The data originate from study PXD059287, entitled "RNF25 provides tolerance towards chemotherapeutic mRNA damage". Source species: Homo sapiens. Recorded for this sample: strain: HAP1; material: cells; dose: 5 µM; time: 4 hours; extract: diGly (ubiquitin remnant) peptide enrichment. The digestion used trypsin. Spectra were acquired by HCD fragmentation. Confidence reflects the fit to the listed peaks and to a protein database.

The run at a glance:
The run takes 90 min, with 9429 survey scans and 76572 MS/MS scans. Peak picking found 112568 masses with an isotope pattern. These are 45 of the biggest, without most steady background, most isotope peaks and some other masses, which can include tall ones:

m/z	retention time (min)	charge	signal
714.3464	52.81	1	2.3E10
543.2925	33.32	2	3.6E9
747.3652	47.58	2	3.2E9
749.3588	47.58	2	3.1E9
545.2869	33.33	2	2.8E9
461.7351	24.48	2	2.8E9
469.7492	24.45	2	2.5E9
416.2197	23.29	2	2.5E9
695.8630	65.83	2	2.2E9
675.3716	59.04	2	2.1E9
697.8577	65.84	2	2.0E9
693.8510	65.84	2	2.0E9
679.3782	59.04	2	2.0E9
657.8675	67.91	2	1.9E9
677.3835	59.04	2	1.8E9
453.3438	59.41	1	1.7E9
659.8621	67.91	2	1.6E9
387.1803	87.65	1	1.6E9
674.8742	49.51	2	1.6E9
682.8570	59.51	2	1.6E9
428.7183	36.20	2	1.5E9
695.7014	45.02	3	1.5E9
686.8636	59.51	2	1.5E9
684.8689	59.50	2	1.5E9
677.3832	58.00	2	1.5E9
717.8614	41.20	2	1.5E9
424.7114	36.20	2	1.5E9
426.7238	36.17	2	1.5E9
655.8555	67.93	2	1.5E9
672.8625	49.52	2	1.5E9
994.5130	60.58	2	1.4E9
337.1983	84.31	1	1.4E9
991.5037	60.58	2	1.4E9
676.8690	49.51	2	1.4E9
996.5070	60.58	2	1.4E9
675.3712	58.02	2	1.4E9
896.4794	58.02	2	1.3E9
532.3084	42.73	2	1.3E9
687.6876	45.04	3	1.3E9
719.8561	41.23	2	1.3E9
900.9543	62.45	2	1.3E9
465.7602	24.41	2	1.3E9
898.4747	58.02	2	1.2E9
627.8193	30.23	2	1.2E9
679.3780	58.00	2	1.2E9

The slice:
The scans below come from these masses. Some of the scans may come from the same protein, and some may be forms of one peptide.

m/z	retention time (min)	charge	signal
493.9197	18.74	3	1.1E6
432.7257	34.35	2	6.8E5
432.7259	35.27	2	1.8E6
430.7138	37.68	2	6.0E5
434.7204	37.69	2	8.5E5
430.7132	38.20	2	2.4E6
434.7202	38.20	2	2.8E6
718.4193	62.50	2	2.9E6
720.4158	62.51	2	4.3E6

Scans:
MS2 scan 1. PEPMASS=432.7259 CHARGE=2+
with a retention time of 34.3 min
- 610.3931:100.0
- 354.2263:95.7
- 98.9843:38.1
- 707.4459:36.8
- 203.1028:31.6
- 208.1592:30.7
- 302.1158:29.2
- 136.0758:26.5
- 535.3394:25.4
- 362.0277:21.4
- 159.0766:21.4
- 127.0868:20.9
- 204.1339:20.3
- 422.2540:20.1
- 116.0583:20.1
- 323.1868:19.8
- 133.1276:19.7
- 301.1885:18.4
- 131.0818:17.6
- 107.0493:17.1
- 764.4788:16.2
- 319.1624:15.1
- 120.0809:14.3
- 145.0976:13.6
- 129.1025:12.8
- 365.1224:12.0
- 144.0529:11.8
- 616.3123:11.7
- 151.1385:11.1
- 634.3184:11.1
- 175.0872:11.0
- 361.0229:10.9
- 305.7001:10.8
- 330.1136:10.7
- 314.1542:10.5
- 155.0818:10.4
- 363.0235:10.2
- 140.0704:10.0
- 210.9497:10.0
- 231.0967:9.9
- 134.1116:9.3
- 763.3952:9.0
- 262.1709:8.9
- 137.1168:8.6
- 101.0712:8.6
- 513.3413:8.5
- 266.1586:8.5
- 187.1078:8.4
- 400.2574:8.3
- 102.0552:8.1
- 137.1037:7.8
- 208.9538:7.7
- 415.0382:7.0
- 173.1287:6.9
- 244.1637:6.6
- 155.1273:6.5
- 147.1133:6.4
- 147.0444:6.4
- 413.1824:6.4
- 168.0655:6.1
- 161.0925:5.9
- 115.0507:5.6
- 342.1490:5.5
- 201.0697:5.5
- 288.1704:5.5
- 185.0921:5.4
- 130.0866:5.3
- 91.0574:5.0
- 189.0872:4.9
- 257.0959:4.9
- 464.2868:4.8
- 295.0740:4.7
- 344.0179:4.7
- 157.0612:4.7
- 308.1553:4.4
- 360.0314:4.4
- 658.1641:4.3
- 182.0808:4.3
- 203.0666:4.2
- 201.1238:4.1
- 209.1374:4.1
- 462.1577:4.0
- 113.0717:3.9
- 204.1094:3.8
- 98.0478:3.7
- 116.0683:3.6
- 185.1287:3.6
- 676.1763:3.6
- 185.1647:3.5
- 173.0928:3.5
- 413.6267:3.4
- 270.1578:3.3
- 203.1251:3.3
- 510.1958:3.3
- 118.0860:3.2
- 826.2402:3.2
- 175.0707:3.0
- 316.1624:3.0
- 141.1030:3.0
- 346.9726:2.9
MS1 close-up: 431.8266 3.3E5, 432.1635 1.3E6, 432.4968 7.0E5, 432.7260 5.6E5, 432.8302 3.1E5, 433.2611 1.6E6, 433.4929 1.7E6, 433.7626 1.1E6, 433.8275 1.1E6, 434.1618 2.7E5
Annotated peaks: y1 +K[+4.0251] 151.1385, y2 +G 208.1592, y3 +D 323.1868, y4 +V 422.2540, y5 +L 535.3394, y6 +C[+125.0477] 763.3952, b2 +TC[+125.0477] 330.1136, y1-H2O 133.1276, y1-NH3 134.1116, a2 302.1158
What it could be: {"TC[+125.0477]LVDGK[+4.0251]": 0.70, "TC[+125.0477]IVDGK[+4.0251]": 0.20}

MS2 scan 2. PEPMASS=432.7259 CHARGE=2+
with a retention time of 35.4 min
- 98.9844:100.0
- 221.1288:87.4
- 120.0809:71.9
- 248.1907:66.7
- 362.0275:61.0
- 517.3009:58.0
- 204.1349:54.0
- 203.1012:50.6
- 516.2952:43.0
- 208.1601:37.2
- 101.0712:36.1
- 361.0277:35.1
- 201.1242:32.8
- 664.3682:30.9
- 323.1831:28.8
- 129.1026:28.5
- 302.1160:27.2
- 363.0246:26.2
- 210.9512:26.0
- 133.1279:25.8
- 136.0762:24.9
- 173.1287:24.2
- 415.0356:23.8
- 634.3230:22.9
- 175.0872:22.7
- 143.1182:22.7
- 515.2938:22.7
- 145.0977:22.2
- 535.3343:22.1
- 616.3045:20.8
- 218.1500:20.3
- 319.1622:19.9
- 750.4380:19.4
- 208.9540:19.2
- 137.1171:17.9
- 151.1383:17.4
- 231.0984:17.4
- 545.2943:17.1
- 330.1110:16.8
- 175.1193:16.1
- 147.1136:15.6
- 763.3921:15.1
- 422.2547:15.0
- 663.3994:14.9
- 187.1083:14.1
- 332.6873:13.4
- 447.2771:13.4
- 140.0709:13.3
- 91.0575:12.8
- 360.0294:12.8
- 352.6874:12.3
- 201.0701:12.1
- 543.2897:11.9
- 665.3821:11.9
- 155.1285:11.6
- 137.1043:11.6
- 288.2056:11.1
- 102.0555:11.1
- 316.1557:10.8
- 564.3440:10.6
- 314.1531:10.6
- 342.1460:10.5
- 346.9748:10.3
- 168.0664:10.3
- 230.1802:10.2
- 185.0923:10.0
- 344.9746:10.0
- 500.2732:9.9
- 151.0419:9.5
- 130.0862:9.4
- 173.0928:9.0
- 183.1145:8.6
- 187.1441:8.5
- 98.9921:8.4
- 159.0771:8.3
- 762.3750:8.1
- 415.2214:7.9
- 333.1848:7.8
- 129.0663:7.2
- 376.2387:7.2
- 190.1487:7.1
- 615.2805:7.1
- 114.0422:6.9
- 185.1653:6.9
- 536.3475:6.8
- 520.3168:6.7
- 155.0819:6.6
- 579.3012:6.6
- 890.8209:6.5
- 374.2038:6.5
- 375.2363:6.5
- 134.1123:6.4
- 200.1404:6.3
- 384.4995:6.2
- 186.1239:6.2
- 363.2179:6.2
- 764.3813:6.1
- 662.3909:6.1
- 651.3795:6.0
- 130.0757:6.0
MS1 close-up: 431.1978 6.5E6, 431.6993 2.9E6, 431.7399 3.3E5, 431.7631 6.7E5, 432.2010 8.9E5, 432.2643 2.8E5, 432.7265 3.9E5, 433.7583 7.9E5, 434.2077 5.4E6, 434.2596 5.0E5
Annotated peaks: y1 +K[+4.0251] 151.1383, y2 +G 208.1601, y3 +D 323.1831, y4 +V 422.2547, y5 +L 535.3343, y6 +C[+125.0477] 763.3921, b2 +TC[+125.0477] 330.1110, y1-H2O 133.1279, y1-NH3 134.1123, y2-H2O 190.1487, a2 302.1160
What it could be: {"TC[+125.0477]LVDGK[+4.0251]": 0.70, "TC[+125.0477]IVDGK[+4.0251]": 0.20}

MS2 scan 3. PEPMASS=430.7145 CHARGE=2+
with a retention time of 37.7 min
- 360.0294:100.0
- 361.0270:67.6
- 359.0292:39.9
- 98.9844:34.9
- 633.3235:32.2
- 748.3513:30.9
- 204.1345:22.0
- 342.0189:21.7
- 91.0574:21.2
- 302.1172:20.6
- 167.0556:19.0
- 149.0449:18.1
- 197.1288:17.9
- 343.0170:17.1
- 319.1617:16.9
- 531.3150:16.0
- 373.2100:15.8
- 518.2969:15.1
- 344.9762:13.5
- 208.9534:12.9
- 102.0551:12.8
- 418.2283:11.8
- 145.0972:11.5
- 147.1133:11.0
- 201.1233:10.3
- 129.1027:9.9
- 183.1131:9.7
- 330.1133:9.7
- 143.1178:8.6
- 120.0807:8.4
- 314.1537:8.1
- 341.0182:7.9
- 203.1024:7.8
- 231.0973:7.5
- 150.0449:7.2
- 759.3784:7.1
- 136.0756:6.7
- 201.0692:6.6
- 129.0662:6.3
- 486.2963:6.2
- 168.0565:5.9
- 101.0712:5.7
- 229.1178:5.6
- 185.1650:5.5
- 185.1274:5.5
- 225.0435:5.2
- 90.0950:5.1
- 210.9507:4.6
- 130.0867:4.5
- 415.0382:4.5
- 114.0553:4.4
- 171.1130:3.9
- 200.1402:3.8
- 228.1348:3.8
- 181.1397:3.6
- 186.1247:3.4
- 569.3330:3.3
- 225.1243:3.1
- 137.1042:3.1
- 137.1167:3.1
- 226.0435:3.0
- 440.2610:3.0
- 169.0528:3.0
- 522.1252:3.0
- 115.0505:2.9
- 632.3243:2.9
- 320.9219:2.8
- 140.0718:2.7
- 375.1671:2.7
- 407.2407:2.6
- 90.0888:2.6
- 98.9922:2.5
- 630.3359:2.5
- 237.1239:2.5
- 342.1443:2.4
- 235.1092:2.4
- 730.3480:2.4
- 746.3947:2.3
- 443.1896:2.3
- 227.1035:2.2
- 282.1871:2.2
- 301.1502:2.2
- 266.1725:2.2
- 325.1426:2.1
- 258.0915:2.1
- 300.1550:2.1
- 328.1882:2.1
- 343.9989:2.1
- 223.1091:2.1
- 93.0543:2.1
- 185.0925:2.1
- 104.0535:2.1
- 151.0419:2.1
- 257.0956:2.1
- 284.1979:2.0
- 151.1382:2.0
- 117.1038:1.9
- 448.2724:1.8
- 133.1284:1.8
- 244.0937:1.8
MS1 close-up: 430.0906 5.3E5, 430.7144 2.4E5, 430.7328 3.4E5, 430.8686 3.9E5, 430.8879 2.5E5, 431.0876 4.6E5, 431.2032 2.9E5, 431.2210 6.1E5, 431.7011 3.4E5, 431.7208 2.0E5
Annotated peaks: y1 +K 147.1133, y2 +G 204.1345, y3 +D 319.1617, y4 +V 418.2283, y5 +L 531.3150, y6 +C[+125.0477] 759.3784, b2 +TC[+125.0477] 330.1133, y1-H2O 129.1027, y1-NH3 130.0867, y2-H2O 186.1247, y3-H2O 301.1502, a2 302.1172
What it could be: {"TC[+125.0477]LVDGK": 0.45, "TC[+125.0477]IVDGK": 0.45}

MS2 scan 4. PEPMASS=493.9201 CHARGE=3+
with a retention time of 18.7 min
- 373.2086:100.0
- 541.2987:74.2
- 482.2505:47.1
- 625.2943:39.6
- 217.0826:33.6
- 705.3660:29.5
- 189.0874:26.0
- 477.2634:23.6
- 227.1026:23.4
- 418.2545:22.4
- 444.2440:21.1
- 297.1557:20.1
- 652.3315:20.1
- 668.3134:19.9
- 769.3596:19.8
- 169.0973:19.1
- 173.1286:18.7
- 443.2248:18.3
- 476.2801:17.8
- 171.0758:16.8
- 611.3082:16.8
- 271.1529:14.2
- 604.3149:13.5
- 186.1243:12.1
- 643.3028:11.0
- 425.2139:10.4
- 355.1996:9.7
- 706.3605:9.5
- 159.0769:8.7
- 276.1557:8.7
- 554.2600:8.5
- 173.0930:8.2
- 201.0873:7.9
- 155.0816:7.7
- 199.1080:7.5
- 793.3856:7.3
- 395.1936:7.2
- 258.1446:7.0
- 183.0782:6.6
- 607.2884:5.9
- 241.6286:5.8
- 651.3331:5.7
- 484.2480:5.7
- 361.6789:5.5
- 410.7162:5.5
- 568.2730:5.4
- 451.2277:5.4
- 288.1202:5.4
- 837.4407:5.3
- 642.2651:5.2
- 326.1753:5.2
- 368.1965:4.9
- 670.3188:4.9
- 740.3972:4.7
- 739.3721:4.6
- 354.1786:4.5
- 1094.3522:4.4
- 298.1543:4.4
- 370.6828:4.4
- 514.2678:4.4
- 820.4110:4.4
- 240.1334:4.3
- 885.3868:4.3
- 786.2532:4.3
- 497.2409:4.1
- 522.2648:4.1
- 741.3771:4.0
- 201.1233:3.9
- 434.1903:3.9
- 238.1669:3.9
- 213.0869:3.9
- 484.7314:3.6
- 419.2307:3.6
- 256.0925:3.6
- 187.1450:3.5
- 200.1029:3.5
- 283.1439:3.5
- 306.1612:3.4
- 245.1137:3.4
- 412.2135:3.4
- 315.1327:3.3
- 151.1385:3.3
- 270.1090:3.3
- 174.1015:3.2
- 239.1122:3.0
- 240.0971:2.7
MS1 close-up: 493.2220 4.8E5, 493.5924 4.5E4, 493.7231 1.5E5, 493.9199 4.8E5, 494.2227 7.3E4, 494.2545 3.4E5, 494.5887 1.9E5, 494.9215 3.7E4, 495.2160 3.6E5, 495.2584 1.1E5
Annotated peaks: y2 +EK 276.1557, y3 +P 373.2086, y4 +A 444.2440, y5 +P 541.2987, y5(2+) 271.1529, y7 +AQ 740.3972, y8 +P 837.4407, y8(2+) 419.2307, b2 +EA 201.0873, b3 +K[GG] 443.2248, b5 +EA 643.3028, b6(2+) +P 370.6828, y2-H2O 258.1446, y3-H2O 355.1996, y6-NH3 652.3315, y6-H2O(2+) 326.1753, y8-NH3(2+) 410.7162, b2-H2O 183.0782, b3-H2O 425.2139, b4-H2O 554.2600, b5-H2O 625.2943, b6-H2O(2+) 361.6789, b7-H2O 793.3856, a2 173.0930, int(AP) 169.0973, int(PE-CO) 199.1080, int(AQ) 200.1029, int(PE) 227.1026, int(APA) 240.1334, int(PAQ) 297.1557, int(PAPE) 395.1936
What it could be: {"EAK[GG]EAPAQPAPEK": 0.99}

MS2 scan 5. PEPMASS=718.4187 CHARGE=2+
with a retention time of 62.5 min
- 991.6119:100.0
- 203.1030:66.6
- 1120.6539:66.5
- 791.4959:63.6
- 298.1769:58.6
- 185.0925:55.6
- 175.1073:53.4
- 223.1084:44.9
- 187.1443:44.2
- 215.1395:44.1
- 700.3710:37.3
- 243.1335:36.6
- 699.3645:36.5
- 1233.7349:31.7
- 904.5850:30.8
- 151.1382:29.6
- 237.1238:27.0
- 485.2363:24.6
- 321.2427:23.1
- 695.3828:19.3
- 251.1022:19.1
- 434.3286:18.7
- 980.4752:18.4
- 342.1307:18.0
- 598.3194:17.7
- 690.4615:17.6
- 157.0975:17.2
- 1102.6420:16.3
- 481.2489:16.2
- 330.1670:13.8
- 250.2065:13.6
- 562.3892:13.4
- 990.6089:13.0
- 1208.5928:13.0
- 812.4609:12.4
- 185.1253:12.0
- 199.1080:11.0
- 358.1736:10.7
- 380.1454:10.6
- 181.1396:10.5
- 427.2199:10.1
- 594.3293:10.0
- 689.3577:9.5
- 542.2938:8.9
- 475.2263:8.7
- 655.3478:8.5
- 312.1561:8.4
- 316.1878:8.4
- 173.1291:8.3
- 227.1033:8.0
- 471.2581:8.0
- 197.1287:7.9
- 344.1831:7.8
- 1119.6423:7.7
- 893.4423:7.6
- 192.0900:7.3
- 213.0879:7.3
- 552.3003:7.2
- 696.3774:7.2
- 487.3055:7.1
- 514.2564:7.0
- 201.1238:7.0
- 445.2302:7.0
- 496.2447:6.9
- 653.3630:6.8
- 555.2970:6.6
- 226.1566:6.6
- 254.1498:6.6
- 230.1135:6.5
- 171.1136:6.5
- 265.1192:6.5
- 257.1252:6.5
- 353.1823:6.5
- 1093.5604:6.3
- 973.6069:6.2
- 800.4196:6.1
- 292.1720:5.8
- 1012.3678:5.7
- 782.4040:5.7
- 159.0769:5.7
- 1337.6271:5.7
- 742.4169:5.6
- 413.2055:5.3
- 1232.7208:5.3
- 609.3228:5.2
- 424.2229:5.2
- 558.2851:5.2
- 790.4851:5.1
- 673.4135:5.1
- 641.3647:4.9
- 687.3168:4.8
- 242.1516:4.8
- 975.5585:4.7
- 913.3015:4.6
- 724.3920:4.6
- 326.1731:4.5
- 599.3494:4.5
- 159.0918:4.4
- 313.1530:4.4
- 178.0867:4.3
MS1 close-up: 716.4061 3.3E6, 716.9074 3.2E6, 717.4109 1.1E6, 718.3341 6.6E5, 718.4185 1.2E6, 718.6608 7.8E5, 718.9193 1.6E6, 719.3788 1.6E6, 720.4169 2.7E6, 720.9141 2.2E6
Annotated peaks: y1 +K[Label:2H(4)] 151.1382, y2 +V 250.2065, y3 +A 321.2427, y4 +L 434.3286, y5 +Q 562.3892, y7 +TQ 791.4959, y8 +L 904.5850, y9 +S 991.6119, y10 +E 1120.6539, y11 +L 1233.7349, b2 +TT 203.1030, b3 +L 316.1878, b4 +E 445.2302, y6-NH3 673.4135, y9-H2O 973.6069, y9-H2O(2+) 487.3055, y10-H2O 1102.6420, b2-H2O 185.0925, b3-H2O 298.1769, b4-H2O 427.2199, b5-H2O 514.2564, a2 175.1073, int(AV) 171.1136, int(SL-CO) 173.1291, int(TL-CO) 187.1443, int(TL-H2O) 197.1287, int(SL) 201.1238, int(TL) 215.1395, int(TQ) 230.1135, int(QL) 242.1516, int(LE) 243.1335, int(QQ) 257.1252, int(LES-H2O) 312.1561, int(TLE-H2O) 326.1731, int(LES) 330.1670, int(TLE) 344.1831, int(TQQ) 358.1736, int(LTQQ) 471.2581
What it could be: {"TTLESLTQQLAVK[Label:2H(4)]": 0.99}

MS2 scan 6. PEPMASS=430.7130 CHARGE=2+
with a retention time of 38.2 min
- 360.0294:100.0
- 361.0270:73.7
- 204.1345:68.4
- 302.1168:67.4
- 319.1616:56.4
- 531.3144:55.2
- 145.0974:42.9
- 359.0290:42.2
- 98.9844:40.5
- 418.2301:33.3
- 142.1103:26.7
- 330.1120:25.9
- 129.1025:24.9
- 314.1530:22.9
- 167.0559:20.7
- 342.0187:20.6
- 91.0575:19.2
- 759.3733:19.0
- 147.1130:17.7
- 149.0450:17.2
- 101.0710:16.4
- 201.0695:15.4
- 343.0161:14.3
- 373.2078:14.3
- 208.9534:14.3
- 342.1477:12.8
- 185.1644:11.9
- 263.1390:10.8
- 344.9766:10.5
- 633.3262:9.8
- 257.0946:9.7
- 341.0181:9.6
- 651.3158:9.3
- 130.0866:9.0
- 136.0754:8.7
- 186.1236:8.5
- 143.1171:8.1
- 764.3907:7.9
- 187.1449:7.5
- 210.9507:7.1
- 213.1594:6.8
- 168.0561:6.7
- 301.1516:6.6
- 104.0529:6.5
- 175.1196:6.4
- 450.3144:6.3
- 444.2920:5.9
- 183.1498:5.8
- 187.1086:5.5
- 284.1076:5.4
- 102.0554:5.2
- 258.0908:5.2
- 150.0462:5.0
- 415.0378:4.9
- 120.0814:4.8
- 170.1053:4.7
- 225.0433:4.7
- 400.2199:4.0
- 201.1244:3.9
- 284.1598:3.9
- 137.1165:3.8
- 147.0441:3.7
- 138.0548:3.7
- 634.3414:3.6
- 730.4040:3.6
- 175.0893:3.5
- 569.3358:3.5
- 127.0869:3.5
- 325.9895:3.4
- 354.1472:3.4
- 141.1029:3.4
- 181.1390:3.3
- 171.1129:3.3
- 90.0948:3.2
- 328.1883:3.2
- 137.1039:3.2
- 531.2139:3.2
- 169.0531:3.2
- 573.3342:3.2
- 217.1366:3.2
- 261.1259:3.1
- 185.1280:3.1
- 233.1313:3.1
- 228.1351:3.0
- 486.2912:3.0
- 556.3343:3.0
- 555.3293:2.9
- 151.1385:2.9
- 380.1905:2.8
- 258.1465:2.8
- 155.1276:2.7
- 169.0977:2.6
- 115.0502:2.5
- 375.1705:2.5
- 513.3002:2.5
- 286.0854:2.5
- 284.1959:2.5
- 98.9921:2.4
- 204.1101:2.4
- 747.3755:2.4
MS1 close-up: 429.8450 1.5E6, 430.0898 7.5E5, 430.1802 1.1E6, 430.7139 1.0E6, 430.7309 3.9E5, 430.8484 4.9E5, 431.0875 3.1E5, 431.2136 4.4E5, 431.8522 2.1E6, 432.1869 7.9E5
Annotated peaks: y1 +K 147.1130, y2 +G 204.1345, y3 +D 319.1616, y4 +V 418.2301, y5 +L 531.3144, y6 +C[+125.0477] 759.3733, y6(2+) 380.1905, b2 +TC[+125.0477] 330.1120, y1-H2O 129.1025, y1-NH3 130.0866, y2-H2O 186.1236, y2-NH3 187.1086, y3-H2O 301.1516, y4-H2O 400.2199, y5-H2O 513.3002, a2 302.1168, int(LVD) 328.1883
What it could be: {"TC[+125.0477]LVDGK": 0.45, "TC[+125.0477]IVDGK": 0.45}

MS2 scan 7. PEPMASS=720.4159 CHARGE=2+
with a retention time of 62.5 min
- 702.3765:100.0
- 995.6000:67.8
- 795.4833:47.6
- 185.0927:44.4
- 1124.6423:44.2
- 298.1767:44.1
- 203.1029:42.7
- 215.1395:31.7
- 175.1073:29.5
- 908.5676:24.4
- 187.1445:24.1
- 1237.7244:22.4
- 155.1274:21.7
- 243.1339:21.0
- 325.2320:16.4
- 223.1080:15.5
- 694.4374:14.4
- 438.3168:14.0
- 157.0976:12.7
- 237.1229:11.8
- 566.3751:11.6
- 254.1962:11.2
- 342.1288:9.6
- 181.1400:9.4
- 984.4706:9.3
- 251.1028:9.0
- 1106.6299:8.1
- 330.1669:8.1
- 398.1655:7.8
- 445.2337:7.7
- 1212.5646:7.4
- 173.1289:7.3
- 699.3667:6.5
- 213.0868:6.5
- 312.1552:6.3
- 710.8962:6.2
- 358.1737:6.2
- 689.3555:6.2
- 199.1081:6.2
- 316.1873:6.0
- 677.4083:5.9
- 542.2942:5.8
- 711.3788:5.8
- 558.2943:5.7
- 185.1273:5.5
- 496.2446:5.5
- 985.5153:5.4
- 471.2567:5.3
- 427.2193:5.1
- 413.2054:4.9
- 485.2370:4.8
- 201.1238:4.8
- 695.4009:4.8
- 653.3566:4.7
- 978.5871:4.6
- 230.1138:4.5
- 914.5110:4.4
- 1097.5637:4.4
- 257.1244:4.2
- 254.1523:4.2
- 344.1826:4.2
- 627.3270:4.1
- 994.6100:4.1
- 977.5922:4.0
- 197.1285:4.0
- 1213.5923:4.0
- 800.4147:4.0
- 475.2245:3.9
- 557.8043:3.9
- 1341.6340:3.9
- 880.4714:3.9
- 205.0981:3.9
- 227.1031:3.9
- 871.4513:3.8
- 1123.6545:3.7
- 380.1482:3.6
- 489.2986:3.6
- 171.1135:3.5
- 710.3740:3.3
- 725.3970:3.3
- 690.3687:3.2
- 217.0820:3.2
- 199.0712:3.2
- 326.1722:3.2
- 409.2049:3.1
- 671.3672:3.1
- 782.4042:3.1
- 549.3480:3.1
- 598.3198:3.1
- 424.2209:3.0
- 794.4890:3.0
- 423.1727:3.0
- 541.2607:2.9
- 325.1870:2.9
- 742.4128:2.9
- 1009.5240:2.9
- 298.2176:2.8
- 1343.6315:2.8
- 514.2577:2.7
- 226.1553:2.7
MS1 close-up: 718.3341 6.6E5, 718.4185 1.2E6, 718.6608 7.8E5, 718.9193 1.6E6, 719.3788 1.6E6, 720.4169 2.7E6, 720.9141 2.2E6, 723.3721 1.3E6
Compared with scan 5, the neutral mass is about 3.99 Da heavier. The peaks in common include that scan's b2, b3 and b4. Moved by the same mass: that scan's y1 to 155.1274, y2 to 254.1962, y3 to 325.2320, y4 to 438.3168, y5 to 566.3751.
Annotated peaks: y1 +K[Label:13C(6)15N(2)] 155.1274, y2 +V 254.1962, y3 +A 325.2320, y4 +L 438.3168, y5 +Q 566.3751, y6 +Q 694.4374, y7 +T 795.4833, y8 +L 908.5676, y9 +S 995.6000, y10 +E 1124.6423, y11 +L 1237.7244, b2 +TT 203.1029, b3 +L 316.1873, b4 +E 445.2337, y5-NH3 549.3480, y6-NH3 677.4083, y9-H2O 977.5922, y9-H2O(2+) 489.2986, y10-H2O 1106.6299, b2-H2O 185.0927, b3-H2O 298.1767, b4-H2O 427.2193, a2 175.1073, int(AV) 171.1135, int(SL-CO) 173.1289, int(LA) 185.1273, int(TL-CO) 187.1445, int(TL-H2O) 197.1285, int(ES-H2O) 199.0712, int(SL) 201.1238, int(TL) 215.1395, int(ES) 217.0820, int(TQ) 230.1138, int(LE) 243.1339, int(QQ) 257.1244, int(LES-H2O) 312.1552, int(TLE-H2O) 326.1722, int(LES) 330.1669, int(TLE) 344.1826, int(TQQ) 358.1737, int(LTQQ) 471.2567, y9-H2O+i 978.5871
What it could be: {"TTLESLTQQLAVK[Label:13C(6)15N(2)]": 0.99}

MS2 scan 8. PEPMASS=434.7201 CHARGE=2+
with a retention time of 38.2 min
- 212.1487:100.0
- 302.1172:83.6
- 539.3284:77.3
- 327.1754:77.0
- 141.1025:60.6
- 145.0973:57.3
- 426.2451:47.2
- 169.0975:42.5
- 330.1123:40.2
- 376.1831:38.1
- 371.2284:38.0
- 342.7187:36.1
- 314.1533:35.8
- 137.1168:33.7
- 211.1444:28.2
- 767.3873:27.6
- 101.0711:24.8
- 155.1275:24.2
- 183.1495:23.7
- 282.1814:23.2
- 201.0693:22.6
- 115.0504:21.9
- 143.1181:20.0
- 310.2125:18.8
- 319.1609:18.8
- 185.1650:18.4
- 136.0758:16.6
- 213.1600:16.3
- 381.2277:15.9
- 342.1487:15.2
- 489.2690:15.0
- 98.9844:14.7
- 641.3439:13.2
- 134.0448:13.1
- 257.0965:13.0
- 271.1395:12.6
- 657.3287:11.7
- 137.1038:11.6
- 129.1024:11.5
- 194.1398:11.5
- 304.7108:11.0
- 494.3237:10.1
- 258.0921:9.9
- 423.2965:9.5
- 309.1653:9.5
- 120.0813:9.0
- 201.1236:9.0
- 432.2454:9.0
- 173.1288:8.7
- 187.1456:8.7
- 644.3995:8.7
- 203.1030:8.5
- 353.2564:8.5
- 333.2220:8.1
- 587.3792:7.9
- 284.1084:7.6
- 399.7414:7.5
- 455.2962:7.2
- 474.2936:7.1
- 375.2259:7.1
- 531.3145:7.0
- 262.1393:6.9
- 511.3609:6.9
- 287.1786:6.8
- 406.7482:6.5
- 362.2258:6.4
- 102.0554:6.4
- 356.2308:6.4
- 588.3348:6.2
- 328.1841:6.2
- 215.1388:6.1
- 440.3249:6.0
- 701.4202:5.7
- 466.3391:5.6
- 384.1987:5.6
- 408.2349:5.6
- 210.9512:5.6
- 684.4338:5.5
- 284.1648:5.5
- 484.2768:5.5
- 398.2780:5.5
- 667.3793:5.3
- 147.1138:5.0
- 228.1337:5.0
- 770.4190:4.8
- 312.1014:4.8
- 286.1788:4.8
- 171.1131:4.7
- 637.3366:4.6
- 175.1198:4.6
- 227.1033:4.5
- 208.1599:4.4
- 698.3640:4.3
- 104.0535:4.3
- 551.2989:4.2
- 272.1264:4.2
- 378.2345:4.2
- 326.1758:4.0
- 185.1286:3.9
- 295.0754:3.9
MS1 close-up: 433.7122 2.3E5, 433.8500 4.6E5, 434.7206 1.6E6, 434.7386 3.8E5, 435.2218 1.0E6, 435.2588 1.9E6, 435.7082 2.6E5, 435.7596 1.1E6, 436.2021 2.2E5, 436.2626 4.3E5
Annotated peaks: y1 +K[+8.0142] 155.1275, y2 +G 212.1487, y3 +D 327.1754, y4 +V 426.2451, y5 +L 539.3284, y6 +C[+125.0477] 767.3873, y6(2+) 384.1987, b2 +TC[+125.0477] 330.1123, y1-H2O 137.1168, y2-H2O 194.1398, y3-H2O 309.1653, y4-H2O 408.2349, b2-H2O 312.1014, a2 302.1172, int(VDG) 272.1264
What it could be: {"TC[+125.0477]LVDGK[+8.0142]": 0.70, "TC[+125.0477]IVDGK[+8.0142]": 0.20}

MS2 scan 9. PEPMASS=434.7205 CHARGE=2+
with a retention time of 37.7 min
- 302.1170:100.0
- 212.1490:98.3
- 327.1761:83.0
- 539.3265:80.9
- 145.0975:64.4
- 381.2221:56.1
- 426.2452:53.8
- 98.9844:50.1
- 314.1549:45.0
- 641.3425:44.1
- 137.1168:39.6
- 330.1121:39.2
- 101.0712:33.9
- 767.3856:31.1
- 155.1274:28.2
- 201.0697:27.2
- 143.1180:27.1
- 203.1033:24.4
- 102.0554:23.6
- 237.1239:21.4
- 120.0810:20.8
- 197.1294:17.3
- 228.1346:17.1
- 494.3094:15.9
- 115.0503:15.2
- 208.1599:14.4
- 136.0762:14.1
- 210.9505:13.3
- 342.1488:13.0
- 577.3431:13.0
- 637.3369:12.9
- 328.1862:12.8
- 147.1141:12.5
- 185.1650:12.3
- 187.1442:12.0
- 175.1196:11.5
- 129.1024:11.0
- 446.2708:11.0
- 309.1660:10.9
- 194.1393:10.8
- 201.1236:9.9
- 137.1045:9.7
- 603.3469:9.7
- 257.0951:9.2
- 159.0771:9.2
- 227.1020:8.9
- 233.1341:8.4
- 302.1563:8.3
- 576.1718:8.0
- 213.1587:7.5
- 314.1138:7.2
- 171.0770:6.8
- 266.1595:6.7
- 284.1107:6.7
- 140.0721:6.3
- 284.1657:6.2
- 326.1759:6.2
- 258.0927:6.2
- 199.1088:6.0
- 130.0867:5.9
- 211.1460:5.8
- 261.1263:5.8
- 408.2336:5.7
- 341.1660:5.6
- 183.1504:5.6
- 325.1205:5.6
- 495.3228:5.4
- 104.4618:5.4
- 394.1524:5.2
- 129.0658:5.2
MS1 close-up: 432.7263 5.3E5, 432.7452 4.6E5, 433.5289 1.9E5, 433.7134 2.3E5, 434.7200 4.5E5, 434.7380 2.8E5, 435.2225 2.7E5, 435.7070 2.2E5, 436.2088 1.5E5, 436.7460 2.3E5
Annotated peaks: y1 +K[+8.0142] 155.1274, y2 +G 212.1490, y3 +D 327.1761, y4 +V 426.2452, y5 +L 539.3265, y6 +C[+125.0477] 767.3856, b2 +TC[+125.0477] 330.1121, y1-H2O 137.1168, y2-H2O 194.1393, y3-H2O 309.1660, y4-H2O 408.2336, a2 302.1170, int(LVD) 328.1862
What it could be: {"TC[+125.0477]LVDGK[+8.0142]": 0.70, "TC[+125.0477]IVDGK[+8.0142]": 0.20}

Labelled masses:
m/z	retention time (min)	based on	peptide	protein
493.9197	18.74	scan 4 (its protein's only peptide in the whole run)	EAK[GG]EAPAQPAPEK	SF3A2 (rests on one peptide)
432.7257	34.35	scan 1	TC[+125.0477]LVDGK[+4.0251] (I or L uncertain)	SOX5 (or a close relative)
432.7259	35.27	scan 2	TC[+125.0477]LVDGK[+4.0251] (I or L uncertain)	SOX5 (or a close relative)
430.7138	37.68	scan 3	TC[+125.0477]LVDGK (I or L uncertain)	SOX5 (or a close relative)
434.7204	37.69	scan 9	TC[+125.0477]LVDGK[+8.0142] (I or L uncertain)	SOX5 (or a close relative)
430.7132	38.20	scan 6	TC[+125.0477]LVDGK (I or L uncertain)	SOX5 (or a close relative)
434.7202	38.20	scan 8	TC[+125.0477]LVDGK[+8.0142] (I or L uncertain)	SOX5 (or a close relative)
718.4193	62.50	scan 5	TTLESLTQQLAVK[Label:2H(4)]	SOX5
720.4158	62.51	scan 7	TTLESLTQQLAVK[Label:13C(6)15N(2)]	SOX5

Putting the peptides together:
- Scans 1, 2, 3, 5, 6, 7, 8 and 9: 2 peptides of Transcription factor SOX-5 (SOX5, P35711). These scans cover residues 499-511 and 632-638 of its 763 residues. 1 of the peptides could also come from a close relative.